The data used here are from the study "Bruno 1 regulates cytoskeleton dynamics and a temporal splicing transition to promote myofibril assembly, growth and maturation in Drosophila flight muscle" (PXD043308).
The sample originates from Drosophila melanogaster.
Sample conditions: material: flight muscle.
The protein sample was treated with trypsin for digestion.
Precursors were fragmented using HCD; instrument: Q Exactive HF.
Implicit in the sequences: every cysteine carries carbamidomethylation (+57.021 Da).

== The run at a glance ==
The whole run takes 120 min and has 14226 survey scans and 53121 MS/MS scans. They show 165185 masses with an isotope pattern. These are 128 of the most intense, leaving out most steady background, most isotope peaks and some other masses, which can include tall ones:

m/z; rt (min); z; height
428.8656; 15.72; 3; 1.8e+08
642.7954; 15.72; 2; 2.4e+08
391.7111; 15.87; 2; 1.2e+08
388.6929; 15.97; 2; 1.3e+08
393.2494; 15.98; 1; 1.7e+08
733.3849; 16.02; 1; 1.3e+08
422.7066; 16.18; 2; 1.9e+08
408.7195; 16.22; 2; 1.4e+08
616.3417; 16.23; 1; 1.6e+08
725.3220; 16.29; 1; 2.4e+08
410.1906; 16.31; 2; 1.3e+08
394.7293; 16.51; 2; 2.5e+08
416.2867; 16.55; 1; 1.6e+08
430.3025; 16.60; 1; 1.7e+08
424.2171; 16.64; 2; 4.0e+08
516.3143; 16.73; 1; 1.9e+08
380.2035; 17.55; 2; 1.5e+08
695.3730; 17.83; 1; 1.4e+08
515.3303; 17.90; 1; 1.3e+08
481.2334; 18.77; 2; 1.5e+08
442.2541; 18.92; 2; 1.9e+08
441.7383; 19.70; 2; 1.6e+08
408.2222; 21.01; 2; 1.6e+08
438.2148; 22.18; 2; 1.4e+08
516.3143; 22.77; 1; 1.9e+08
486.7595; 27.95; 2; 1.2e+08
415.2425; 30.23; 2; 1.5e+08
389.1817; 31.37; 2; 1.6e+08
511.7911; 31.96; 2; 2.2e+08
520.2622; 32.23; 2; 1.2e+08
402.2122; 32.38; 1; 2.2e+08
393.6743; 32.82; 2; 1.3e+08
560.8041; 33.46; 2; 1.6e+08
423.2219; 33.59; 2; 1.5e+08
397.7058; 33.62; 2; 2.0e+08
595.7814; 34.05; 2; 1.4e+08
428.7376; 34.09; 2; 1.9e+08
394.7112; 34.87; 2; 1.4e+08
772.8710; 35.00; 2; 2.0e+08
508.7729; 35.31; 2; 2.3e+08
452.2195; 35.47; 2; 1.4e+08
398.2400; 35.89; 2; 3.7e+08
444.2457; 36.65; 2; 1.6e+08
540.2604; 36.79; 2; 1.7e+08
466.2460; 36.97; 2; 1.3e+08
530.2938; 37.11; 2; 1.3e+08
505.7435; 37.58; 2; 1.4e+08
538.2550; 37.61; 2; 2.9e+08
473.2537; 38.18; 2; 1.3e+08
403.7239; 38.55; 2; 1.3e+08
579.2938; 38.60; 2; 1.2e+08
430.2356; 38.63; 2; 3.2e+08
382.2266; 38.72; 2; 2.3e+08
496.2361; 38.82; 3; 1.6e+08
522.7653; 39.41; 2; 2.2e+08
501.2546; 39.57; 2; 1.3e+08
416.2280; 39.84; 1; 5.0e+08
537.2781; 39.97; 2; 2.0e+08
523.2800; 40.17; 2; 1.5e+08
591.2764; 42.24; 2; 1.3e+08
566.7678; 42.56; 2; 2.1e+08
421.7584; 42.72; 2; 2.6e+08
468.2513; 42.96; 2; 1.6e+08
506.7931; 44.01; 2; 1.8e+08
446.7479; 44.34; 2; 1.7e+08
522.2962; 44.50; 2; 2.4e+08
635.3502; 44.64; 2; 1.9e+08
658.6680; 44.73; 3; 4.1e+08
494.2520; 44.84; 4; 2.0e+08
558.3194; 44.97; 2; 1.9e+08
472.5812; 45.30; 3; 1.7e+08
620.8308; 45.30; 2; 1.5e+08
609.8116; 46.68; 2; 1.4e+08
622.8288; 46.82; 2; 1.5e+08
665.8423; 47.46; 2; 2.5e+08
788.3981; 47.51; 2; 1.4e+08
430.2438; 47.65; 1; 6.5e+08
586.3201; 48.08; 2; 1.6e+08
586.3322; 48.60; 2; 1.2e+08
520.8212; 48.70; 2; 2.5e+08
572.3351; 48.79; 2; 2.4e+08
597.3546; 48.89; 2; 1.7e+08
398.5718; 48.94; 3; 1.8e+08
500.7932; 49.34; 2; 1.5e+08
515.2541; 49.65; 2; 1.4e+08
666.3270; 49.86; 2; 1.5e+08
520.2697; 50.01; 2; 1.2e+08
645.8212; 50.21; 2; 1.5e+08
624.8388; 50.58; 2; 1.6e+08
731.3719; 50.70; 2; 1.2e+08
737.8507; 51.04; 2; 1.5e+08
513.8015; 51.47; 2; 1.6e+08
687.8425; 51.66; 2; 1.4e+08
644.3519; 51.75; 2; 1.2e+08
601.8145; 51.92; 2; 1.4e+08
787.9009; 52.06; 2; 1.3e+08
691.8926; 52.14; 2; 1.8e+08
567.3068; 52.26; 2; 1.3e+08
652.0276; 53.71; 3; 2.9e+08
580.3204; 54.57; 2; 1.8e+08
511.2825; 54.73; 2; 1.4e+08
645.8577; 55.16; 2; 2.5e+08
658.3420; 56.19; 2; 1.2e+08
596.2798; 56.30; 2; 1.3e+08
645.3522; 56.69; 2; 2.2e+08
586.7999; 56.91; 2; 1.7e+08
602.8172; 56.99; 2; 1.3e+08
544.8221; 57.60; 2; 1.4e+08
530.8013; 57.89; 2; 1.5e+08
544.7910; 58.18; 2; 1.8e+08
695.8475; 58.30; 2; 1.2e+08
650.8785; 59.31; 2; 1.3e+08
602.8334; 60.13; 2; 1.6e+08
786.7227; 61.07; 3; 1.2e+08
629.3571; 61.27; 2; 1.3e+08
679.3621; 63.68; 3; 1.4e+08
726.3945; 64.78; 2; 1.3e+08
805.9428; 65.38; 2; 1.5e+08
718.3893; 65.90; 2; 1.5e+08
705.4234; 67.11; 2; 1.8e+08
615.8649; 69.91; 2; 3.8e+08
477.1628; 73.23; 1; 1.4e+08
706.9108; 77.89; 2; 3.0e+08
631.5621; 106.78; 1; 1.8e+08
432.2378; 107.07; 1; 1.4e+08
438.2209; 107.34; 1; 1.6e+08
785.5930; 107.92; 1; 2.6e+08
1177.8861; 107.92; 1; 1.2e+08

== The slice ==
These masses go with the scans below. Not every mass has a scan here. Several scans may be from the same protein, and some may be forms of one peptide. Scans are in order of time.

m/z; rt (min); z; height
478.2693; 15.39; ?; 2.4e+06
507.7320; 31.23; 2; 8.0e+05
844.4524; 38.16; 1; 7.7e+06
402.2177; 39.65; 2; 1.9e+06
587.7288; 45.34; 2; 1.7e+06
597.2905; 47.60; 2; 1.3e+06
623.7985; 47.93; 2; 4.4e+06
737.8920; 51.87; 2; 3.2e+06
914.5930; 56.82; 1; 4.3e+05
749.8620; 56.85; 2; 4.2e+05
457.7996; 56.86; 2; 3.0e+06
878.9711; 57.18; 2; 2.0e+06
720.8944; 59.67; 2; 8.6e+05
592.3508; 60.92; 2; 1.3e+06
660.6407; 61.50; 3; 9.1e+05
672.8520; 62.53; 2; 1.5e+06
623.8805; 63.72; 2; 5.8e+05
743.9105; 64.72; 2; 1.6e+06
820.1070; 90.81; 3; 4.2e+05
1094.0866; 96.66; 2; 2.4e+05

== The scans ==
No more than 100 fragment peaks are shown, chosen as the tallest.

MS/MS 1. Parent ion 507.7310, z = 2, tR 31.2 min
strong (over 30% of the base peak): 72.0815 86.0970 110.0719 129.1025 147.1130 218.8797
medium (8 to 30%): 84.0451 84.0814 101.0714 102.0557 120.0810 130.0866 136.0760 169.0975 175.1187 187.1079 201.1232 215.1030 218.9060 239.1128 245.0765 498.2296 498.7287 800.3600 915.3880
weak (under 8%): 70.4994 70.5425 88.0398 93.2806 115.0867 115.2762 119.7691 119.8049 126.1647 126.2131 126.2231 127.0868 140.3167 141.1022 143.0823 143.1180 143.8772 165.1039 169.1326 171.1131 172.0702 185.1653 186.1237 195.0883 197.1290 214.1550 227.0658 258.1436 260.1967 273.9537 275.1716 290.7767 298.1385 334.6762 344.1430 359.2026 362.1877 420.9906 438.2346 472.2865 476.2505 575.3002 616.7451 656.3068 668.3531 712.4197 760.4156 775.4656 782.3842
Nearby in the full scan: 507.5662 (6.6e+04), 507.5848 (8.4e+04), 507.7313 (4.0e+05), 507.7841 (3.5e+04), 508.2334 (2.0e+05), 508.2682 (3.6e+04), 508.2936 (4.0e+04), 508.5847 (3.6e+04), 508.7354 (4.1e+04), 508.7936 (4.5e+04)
Match: VDGSSMYQK - high
Marked peaks: 147.1130 [y1], 275.1716 [y2], 438.2346 [y3], 656.3068 [y5], 800.3600 [y7], 915.3880 [y8], 215.1030 [b2], 129.1025 [y1-H2O], 130.0866 [y1-NH3], 258.1436 [y2-NH3], 187.1079 [a2], 498.7287 [p-H2O++], 72.0815 [imm V], 84.0451 [imm Q-NH3], 84.0814 [imm K-NH3], 88.0398 [imm D], 101.0714 [imm Q], 136.0760 [imm Y]

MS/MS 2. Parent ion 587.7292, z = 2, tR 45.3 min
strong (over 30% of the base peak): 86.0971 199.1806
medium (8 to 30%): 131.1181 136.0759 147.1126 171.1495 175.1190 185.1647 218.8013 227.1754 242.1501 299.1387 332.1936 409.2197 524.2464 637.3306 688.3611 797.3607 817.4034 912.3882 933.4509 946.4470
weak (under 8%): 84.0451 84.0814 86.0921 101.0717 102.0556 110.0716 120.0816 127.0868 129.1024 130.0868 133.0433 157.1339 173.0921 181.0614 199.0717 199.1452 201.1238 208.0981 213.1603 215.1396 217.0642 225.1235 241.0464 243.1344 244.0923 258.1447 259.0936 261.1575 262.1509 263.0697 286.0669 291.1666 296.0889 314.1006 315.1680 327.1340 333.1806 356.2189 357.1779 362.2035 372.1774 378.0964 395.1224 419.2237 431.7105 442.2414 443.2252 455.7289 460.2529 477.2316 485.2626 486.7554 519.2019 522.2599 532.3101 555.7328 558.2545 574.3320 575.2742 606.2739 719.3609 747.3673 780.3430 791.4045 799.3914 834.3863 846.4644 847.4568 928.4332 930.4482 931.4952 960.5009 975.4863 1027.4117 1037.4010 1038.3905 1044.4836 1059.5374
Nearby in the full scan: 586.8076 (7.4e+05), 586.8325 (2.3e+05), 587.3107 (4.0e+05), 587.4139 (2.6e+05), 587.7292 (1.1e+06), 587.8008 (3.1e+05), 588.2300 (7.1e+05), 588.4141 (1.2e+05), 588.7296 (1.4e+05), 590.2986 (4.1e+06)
Match: M(+15.99)DDCLDFSR - high
Marked peaks: 175.1190 [y1], 262.1509 [y2], 409.2197 [y3], 524.2464 [y4], 637.3306 [y5], 797.3607 [y6], 912.3882 [y7], 1027.4117 [y8], 263.0697 [b2], 378.0964 [b3], 199.0717 [b2-CH4SO], 314.1006 [b3-CH4SO], 555.7328 [p-CH4SO++], 86.0971 [imm L/I], 120.0816 [imm F], 133.0433 [imm C(cam)]
Probable co-eluting peptide: YYNSIIGTGGK (2+, m/z 586.80): 147.1126 [y1], 261.1575 [y3], 327.1340 [b2], 362.2035 [y4], 419.2237 [y5], 532.3101 [y6], 846.4644 [y9]

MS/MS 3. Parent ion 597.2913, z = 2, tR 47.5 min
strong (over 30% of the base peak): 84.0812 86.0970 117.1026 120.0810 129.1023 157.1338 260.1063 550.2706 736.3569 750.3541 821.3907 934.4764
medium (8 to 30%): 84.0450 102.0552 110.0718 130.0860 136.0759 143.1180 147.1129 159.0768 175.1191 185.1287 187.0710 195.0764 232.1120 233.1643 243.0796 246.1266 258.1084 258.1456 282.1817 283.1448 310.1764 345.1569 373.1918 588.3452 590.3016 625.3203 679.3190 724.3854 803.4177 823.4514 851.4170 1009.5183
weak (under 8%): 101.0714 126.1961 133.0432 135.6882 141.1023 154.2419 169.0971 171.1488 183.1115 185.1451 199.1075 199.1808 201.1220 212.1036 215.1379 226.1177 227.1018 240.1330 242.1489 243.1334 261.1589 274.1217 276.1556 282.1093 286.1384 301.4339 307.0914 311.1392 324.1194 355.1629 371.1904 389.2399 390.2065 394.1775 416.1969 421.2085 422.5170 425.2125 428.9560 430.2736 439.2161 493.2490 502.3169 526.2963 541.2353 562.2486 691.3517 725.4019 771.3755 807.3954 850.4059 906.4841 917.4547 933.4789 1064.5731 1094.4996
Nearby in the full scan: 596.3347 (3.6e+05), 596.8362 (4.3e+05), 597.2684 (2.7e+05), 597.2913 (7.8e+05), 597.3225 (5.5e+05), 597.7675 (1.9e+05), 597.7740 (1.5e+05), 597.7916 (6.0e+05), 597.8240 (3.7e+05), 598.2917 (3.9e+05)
Match: VCLAAEGFGNR - high
Marked peaks: 175.1191 [y1], 493.2490 [y4], 550.2706 [y5], 679.3190 [y6], 750.3541 [y7], 821.3907 [y8], 934.4764 [y9], 1094.4996 [y10], 260.1063 [b2], 373.1918 [b3], 917.4547 [y9-NH3], 232.1120 [a2], 258.1084 [AEG internal], 345.1569 [CLA internal], 416.1969 [CLAA internal], 84.0450 [imm E-H2O], 86.0970 [imm L/I], 102.0552 [imm E], 120.0810 [imm F], 133.0432 [imm C(cam)]

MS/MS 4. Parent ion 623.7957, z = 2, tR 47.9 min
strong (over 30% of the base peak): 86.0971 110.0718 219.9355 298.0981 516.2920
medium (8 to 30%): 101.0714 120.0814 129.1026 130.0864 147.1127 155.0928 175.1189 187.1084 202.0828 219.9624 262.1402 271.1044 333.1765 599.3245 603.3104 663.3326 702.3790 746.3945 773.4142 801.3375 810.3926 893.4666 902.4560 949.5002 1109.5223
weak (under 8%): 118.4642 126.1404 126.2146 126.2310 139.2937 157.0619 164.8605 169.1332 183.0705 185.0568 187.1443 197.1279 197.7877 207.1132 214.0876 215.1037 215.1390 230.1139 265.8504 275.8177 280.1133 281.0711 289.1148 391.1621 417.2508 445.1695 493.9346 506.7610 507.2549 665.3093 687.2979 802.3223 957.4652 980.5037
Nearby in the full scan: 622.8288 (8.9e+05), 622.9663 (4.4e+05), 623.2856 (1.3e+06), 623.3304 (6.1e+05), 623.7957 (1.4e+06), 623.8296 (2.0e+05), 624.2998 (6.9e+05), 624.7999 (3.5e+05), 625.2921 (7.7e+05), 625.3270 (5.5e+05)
Match: HCFLENIADK - high
Marked peaks: 147.1127 [y1], 262.1402 [y2], 333.1765 [y3], 949.5002 [y8], 1109.5223 [y9], 298.0981 [b2], 445.1695 [b3], 687.2979 [b5], 801.3375 [b6], 129.1026 [y1-H2O], 130.0864 [y1-NH3], 86.0971 [imm L/I], 110.0718 [imm H], 120.0814 [imm F]
Probable co-eluting peptide: LTQEAVADLER (2+, m/z 622.83): 175.1189 [y1], 215.1390 [b2], 603.3104 [y5], 702.3790 [y6], 773.4142 [y7], 902.4560 [y8]

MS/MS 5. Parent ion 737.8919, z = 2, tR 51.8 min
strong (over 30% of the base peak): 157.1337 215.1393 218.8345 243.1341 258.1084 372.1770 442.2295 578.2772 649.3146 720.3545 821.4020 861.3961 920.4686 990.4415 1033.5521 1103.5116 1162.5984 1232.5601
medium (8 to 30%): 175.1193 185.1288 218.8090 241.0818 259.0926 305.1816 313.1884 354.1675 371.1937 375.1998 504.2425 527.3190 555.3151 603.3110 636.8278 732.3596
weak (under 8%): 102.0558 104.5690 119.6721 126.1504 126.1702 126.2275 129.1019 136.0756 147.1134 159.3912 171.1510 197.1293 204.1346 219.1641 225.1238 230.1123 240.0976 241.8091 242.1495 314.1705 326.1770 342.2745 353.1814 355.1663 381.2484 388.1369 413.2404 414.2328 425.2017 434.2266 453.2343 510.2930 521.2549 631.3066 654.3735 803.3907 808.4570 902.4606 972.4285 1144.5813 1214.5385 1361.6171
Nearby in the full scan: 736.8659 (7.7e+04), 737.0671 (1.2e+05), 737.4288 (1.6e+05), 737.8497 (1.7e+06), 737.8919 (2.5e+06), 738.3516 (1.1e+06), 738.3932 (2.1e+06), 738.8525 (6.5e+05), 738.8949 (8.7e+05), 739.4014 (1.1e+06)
Match: ALQELVTAAGSETGK - high
Marked peaks: 147.1134 [y1], 204.1346 [y2], 305.1816 [y3], 434.2266 [y4], 521.2549 [y5], 578.2772 [y6], 649.3146 [y7], 720.3545 [y8], 821.4020 [y9], 920.4686 [y10], 1033.5521 [y11], 1162.5984 [y12], 185.1288 [b2], 313.1884 [b3], 442.2295 [b4], 555.3151 [b5], 129.1019 [y1-H2O], 631.3066 [y7-H2O], 803.3907 [y9-H2O], 902.4606 [y10-H2O], 1144.5813 [y12-H2O], 636.8278 [y13-H2O++], 425.2017 [b4-NH3], 808.4570 [b8-H2O], 157.1337 [a2], 414.2328 [a4], 527.3190 [a5], 230.1123 [QE-CO internal], 240.0976 [QE-H2O internal], 242.1495 [LQ internal], 258.1084 [QE internal], 353.1814 [LQE-H2O internal], 371.1937 [LQE internal], 102.0558 [imm E]
Probable co-eluting peptide: IEELEEEVEAER (2+, m/z 737.85): 175.1193 [y1], 243.1341 [b2], 372.1770 [b3], 375.1998 [y3], 504.2425 [y4], 603.3110 [y5], 861.3961 [y7], 990.4415 [y8], 1232.5601 [y10], 1361.6171 [y11]

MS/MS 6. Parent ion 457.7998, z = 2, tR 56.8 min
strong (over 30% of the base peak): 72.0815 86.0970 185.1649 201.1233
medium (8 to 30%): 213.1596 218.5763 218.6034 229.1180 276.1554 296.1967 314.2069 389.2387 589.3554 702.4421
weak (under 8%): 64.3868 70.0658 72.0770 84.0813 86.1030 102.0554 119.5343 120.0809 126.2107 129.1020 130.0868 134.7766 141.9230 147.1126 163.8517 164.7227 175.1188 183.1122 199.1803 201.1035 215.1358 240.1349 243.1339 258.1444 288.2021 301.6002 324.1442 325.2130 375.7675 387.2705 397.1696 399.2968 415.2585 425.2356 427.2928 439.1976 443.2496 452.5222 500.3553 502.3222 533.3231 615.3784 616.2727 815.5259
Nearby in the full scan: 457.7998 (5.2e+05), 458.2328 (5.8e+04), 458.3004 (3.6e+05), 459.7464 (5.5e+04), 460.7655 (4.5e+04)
Match: VIISLLEK - high
Marked peaks: 147.1126 [y1], 276.1554 [y2], 389.2387 [y3], 502.3222 [y4], 589.3554 [y5], 702.4421 [y6], 815.5259 [y7], 213.1596 [b2], 129.1020 [y1-H2O], 130.0868 [y1-NH3], 258.1444 [y2-H2O], 185.1649 [a2], 183.1122 [IS-H2O internal], 201.1233 [IS internal], 243.1339 [LE internal], 296.1967 [IIS-H2O internal], 314.2069 [IIS internal], 427.2928 [IISL internal], 443.2496 [SLLE internal], 72.0815 [imm V], 84.0813 [imm K-NH3], 86.0970 [imm L/I], 102.0554 [imm E]

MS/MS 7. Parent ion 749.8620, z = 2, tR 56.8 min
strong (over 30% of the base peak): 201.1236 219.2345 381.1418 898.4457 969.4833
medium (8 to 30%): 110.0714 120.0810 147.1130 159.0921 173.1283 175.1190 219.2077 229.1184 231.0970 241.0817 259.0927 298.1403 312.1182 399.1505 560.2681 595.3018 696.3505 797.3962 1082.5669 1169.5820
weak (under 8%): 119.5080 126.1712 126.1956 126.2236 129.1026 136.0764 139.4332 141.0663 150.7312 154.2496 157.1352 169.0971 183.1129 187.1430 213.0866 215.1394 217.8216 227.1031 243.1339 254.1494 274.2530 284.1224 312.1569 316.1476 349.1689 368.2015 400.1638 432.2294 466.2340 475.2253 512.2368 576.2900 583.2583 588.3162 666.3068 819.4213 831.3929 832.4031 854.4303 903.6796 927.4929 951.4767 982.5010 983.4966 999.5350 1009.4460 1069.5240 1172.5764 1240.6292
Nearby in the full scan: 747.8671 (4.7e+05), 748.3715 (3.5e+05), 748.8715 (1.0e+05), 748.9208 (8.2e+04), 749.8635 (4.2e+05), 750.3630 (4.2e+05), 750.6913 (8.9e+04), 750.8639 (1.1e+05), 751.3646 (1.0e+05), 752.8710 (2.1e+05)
Match: EEASIATTTFCLR - high
Marked peaks: 175.1190 [y1], 595.3018 [y4], 696.3505 [y5], 797.3962 [y6], 898.4457 [y7], 969.4833 [y8], 1082.5669 [y9], 1240.6292 [y11], 259.0927 [b2], 951.4767 [y8-H2O], 241.0817 [b2-H2O], 312.1182 [b3-H2O], 399.1505 [b4-H2O], 512.2368 [b5-H2O], 231.0970 [a2], 173.1283 [SI-CO internal], 183.1129 [SI-H2O internal], 201.1236 [SI internal], 120.0810 [imm F]

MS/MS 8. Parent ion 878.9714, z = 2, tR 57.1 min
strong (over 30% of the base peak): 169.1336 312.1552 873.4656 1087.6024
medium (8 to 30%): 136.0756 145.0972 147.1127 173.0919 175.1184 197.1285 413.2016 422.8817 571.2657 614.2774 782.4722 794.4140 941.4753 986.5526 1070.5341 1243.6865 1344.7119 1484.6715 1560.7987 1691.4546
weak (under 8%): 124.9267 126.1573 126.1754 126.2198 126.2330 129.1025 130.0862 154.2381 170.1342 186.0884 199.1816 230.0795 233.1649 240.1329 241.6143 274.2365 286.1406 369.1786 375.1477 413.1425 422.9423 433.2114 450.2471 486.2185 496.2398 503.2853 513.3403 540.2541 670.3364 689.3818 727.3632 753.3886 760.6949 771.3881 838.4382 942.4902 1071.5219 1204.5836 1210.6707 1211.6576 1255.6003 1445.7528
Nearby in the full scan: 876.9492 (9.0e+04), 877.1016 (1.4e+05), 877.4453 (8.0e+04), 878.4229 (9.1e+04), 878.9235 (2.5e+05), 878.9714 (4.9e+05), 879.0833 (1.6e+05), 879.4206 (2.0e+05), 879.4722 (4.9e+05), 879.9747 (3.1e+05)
Match: PVDTTGVTLPSSVDQIK - high
Marked peaks: 147.1127 [y1], 503.2853 [y4], 689.3818 [y6], 873.4656 [y8], 986.5526 [y9], 1087.6024 [y10], 1243.6865 [y12], 1560.7987 [y15], 197.1285 [b2], 312.1552 [b3], 413.2016 [b4], 571.2657 [b6], 670.3364 [b7], 771.3881 [b8], 129.1025 [y1-H2O], 130.0862 [y1-NH3], 496.2398 [b5-H2O], 169.1336 [a2], 375.1477 [DTTG internal], 486.2185 [PSSVD internal], 614.2774 [PSSVDQ internal]

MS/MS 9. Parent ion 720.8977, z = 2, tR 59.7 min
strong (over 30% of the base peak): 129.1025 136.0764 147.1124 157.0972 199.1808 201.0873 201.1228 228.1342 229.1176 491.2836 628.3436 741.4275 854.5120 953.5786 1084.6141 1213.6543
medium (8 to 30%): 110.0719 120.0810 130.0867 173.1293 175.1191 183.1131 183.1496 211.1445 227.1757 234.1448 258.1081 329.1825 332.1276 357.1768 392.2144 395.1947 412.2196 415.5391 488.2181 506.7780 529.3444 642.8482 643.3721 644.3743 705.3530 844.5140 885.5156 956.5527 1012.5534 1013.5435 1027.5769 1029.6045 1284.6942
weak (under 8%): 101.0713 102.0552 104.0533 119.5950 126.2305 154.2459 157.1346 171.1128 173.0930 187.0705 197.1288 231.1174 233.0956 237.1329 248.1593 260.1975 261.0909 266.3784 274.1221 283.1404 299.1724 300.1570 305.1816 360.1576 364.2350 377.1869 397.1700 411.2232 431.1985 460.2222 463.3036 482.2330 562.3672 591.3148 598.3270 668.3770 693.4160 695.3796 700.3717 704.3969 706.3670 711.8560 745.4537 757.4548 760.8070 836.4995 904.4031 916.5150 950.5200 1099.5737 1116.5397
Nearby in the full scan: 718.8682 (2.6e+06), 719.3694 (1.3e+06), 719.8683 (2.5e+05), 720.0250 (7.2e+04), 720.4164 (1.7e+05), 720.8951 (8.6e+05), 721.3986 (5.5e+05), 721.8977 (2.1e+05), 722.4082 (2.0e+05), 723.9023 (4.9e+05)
Match: GVAEMVLLHVSASK - high
Marked peaks: 147.1124 [y1], 234.1448 [y2], 305.1816 [y3], 392.2144 [y4], 491.2836 [y5], 628.3436 [y6], 741.4275 [y7], 854.5120 [y8], 953.5786 [y9], 1084.6141 [y10], 1213.6543 [y11], 1284.6942 [y12], 642.8482 [y12++], 157.0972 [b2], 228.1342 [b3], 357.1768 [b4], 488.2181 [b5], 700.3717 [b7], 950.5200 [b9], 130.0867 [y1-NH3], 836.4995 [y8-H2O], 598.3270 [y11-H2O++], 129.1025 [a2], 329.1825 [a4], 460.2222 [a5], 171.1128 [VA internal], 173.0930 [AE-CO internal], 199.1808 [LL-CO internal], 201.0873 [AE internal], 227.1757 [LL internal], 231.1174 [MV internal], 233.0956 [EM-CO internal], 237.1329 [HV internal], 261.0909 [EM internal], 300.1570 [VAE internal], 332.1276 [AEM internal], 360.1576 [EMV internal], 364.2350 [LLH internal], 431.1985 [VAEM internal], 463.3036 [VLLH internal], 102.0552 [imm E], 104.0533 [imm M], 110.0719 [imm H]

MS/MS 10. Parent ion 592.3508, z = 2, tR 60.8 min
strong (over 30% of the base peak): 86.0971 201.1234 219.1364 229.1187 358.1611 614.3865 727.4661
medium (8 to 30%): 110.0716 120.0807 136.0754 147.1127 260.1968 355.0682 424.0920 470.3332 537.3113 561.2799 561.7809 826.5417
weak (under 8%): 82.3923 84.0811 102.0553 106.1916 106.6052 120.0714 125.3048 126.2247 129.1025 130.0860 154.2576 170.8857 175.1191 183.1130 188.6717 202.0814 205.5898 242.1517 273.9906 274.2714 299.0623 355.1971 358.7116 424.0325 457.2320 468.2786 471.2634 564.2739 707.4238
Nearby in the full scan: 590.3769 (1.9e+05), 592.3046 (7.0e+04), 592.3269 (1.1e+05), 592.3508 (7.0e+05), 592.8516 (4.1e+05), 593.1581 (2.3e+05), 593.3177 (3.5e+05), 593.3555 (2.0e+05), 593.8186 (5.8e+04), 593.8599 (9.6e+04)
Match: DLEVIGSPIIK - high
Marked peaks: 147.1127 [y1], 260.1968 [y2], 470.3332 [y4], 614.3865 [y6], 727.4661 [y7], 826.5417 [y8], 229.1187 [b2], 358.1611 [b3], 457.2320 [b4], 129.1025 [y1-H2O], 130.0860 [y1-NH3], 201.1234 [a2], 355.1971 [IGSP internal], 84.0811 [imm K-NH3], 86.0971 [imm L/I], 102.0553 [imm E]

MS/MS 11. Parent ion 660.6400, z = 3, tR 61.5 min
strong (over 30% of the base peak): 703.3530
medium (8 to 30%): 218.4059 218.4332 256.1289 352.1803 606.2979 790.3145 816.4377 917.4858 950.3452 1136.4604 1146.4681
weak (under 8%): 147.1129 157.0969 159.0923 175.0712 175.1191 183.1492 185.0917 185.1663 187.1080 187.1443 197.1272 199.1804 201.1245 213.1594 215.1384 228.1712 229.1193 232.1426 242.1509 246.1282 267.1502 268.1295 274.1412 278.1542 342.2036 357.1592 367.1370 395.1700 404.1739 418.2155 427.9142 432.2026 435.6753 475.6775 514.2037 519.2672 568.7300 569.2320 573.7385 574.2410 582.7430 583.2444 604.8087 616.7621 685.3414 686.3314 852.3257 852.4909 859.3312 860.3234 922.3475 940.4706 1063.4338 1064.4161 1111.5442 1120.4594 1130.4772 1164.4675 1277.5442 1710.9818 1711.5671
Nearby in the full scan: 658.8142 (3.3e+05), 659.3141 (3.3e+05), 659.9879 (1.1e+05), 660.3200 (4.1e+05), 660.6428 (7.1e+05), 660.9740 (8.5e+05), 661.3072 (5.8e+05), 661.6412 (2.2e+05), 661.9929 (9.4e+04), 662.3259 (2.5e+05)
Match: FFHGGDECLTIPSTWGR - high
Marked peaks: 175.1191 [y1], 232.1426 [y2], 418.2155 [y3], 519.2672 [y4], 606.2979 [y5], 703.3530 [y6], 352.1803 [y6++], 816.4377 [y7], 917.4858 [y8], 432.2026 [b3], 790.3145 [b7], 950.3452 [b8], 475.6775 [b8++], 1063.4338 [b9], 1164.4675 [b10], 582.7430 [b10++], 685.3414 [y6-H2O], 686.3314 [y6-NH3], 1146.4681 [b10-H2O], 573.7385 [b10-H2O++], 267.1502 [a2], 922.3475 [a8], 157.0969 [PS-CO internal], 185.0917 [PS internal], 187.1443 [LT-CO internal], 197.1272 [LT-H2O internal], 215.1384 [LT internal], 367.1370 [HGGD internal], 159.0923 [imm W], 574.2410 [b10-H2O++ M+1], 583.2444 [b10++ M+1]

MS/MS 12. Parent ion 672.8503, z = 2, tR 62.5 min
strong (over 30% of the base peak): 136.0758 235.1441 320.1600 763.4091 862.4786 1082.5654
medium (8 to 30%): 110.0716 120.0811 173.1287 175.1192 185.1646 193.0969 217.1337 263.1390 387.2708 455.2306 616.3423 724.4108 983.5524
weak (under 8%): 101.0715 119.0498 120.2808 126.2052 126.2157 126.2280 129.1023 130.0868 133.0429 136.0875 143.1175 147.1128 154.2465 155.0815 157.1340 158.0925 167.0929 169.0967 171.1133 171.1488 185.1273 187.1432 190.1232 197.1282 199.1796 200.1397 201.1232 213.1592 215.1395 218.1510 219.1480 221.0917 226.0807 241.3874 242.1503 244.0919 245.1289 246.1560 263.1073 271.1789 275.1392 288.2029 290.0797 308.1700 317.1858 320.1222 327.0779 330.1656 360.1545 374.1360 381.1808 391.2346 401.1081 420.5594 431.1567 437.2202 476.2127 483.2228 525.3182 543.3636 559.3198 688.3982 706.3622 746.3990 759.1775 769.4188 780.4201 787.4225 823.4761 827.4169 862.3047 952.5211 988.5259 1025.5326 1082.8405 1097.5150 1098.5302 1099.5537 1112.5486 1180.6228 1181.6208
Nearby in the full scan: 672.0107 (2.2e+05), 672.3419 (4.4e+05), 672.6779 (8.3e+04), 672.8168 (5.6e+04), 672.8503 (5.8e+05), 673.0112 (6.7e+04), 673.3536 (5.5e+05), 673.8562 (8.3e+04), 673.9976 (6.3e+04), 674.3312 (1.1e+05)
Match: YVGYVFGGDVLR - high
Marked peaks: 175.1192 [y1], 288.2029 [y2], 387.2708 [y3], 559.3198 [y5], 616.3423 [y6], 763.4091 [y7], 862.4786 [y8], 1025.5326 [y9], 1082.5654 [y10], 1181.6208 [y11], 263.1390 [b2], 320.1600 [b3], 483.2228 [b4], 158.0925 [y1-NH3], 271.1789 [y2-NH3], 245.1289 [b2-H2O], 235.1441 [a2], 455.2306 [a4], 185.1646 [VL-CO internal], 193.0969 [GY-CO internal], 213.1592 [VL internal], 221.0917 [GY internal], 120.0811 [imm F], 136.0758 [imm Y]

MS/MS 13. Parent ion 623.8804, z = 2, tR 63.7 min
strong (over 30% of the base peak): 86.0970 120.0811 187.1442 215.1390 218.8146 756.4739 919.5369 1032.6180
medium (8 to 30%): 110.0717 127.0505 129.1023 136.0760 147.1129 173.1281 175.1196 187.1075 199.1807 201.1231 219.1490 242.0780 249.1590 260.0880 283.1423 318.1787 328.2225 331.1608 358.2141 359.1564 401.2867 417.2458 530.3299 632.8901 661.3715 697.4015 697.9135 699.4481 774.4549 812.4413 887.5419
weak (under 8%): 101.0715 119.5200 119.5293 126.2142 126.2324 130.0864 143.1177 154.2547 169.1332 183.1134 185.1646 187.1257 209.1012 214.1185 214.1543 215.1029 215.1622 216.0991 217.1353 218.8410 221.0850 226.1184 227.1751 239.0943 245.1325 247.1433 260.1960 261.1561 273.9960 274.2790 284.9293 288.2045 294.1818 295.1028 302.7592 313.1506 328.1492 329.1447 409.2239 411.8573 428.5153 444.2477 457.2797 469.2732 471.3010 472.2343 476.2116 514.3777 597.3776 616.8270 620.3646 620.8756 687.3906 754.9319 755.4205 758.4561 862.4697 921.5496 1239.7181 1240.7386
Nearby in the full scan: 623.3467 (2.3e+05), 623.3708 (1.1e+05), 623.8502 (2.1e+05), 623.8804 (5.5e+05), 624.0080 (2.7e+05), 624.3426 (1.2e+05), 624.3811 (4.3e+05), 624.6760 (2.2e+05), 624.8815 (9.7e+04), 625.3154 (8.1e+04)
Match: TLLYGNAILLR - high
Marked peaks: 175.1196 [y1], 288.2045 [y2], 401.2867 [y3], 514.3777 [y4], 699.4481 [y6], 756.4739 [y7], 919.5369 [y8], 1032.6180 [y9], 215.1390 [b2], 328.2225 [b3], 187.1442 [a2], 199.1807 [LL-CO internal], 227.1751 [LL internal], 86.0970 [imm L/I], 136.0760 [imm Y]

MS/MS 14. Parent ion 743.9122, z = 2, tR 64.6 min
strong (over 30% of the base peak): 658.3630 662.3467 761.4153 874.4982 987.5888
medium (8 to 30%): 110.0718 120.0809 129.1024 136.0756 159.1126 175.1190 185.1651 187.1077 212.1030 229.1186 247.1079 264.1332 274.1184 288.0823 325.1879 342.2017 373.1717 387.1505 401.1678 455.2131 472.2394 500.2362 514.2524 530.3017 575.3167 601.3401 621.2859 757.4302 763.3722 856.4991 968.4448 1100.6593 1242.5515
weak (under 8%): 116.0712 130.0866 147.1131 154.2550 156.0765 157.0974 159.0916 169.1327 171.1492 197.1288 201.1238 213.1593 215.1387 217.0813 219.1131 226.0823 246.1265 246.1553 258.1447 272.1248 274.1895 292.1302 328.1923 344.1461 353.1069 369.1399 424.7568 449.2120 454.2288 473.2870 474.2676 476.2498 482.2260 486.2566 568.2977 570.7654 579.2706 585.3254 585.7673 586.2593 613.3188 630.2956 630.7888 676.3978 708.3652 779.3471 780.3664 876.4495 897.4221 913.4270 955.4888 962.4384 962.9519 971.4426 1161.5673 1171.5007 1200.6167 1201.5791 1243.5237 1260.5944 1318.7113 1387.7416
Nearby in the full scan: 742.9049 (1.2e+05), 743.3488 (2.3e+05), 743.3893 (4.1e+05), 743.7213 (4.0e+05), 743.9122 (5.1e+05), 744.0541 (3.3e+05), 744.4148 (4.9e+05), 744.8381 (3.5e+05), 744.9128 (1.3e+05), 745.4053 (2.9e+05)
Match: VGDDLILVSVATER - high
Marked peaks: 175.1190 [y1], 476.2498 [y4], 575.3167 [y5], 662.3467 [y6], 761.4153 [y7], 874.4982 [y8], 987.5888 [y9], 1100.6593 [y10], 1387.7416 [y13], 157.0974 [b2], 272.1248 [b3], 387.1505 [b4], 500.2362 [b5], 613.3188 [b6], 369.1399 [b4-H2O], 482.2260 [b5-H2O], 129.1024 [a2], 472.2394 [a5], 585.3254 [a6], 258.1447 [SVA internal], 288.0823 [GDD internal], 342.2017 [DLI internal], 344.1461 [DDL internal], 401.1678 [GDDL internal]
Probable co-eluting peptide: QYPVVDHAYDAIVVGAGGAGLR (3+, m/z 743.39): 292.1302 [b2], 530.3017 [y6], 601.3401 [y7], 658.3630 [y8], 757.4302 [y9], 856.4991 [y10], 1318.7113 [y14]

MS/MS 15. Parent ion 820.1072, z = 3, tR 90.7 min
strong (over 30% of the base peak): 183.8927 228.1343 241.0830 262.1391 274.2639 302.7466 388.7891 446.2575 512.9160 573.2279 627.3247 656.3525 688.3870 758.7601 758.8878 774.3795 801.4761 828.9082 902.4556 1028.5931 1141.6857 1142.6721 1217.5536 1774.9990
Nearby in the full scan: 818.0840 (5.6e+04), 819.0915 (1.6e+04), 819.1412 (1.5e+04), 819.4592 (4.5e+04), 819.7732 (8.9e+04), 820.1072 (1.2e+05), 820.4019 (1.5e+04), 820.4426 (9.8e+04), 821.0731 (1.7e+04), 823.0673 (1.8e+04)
Match: NRQDLFQEEGVLNLILEAIDK selected as M+1 - high
Marked peaks: 262.1391 [y2], 446.2575 [y4], 688.3870 [y6], 801.4761 [y7], 1028.5931 [y9], 1141.6857 [y10], 627.3247 [b5], 774.3795 [b6], 902.4556 [b7], 1217.5536 [b10], 828.9082 [b14++], 228.1343 [LN internal]

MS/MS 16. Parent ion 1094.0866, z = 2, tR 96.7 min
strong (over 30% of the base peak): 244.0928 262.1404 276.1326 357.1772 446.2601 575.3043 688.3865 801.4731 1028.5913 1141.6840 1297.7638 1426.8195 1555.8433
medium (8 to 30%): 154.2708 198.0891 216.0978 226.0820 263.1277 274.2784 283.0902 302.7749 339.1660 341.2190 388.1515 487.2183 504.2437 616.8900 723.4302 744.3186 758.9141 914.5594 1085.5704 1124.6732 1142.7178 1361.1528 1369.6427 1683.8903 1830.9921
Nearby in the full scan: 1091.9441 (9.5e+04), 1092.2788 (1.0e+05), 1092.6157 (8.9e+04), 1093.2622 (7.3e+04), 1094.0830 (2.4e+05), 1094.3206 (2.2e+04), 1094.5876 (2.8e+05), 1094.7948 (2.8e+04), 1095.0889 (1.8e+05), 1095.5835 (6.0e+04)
Match: QDLFQEEGVLNLILEAIDK - high
Marked peaks: 262.1404 [y2], 446.2601 [y4], 575.3043 [y5], 688.3865 [y6], 801.4731 [y7], 914.5594 [y8], 1028.5913 [y9], 1141.6840 [y10], 1297.7638 [y12], 1426.8195 [y13], 1555.8433 [y14], 1830.9921 [y16], 244.0928 [b2], 357.1772 [b3], 504.2437 [b4], 1124.6732 [y10-NH3], 226.0820 [b2-H2O], 339.1660 [b3-H2O], 487.2183 [b4-NH3], 744.3186 [b6-NH3], 1369.6427 [b12-NH3], 216.0978 [a2], 1085.5704 [p-NH3++], 276.1326 [FQ internal], 341.2190 [LNL internal]

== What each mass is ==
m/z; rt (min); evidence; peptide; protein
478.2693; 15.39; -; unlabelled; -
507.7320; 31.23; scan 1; VDGSSMYQK; RyR
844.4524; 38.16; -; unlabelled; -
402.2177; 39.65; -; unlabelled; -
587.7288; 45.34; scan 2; M(+15.99)DDCLDFSR; RyR
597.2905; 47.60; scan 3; VCLAAEGFGNR; RyR
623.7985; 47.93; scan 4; HCFLENIADK; RyR
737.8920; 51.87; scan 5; ALQELVTAAGSETGK; RyR
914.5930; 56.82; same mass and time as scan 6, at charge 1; VIISLLEK; RyR
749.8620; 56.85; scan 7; EEASIATTTFCLR; RyR
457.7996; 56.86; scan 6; VIISLLEK; RyR
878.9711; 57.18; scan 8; PVDTTGVTLPSSVDQIK; RyR
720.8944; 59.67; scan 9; GVAEMVLLHVSASK; a variant or close relative of RyR
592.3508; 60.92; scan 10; DLEVIGSPIIK; RyR
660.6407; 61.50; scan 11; FFHGGDECLTIPSTWGR; RyR
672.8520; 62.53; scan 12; YVGYVFGGDVLR; RyR
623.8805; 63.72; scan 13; TLLYGNAILLR; RyR
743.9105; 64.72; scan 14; VGDDLILVSVATER; RyR
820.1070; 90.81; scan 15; NRQDLFQEEGVLNLILEAIDK selected as M+1; RyR
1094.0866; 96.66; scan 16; QDLFQEEGVLNLILEAIDK; RyR

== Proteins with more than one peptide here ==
- Scans 1, 2, 3, 4, 5, 6, 7, 8, 9, 10, 11, 12, 13, 14, 15 and 16: 16 peptides of Ryanodine receptor (RyR, Q24498) or of its close relatives.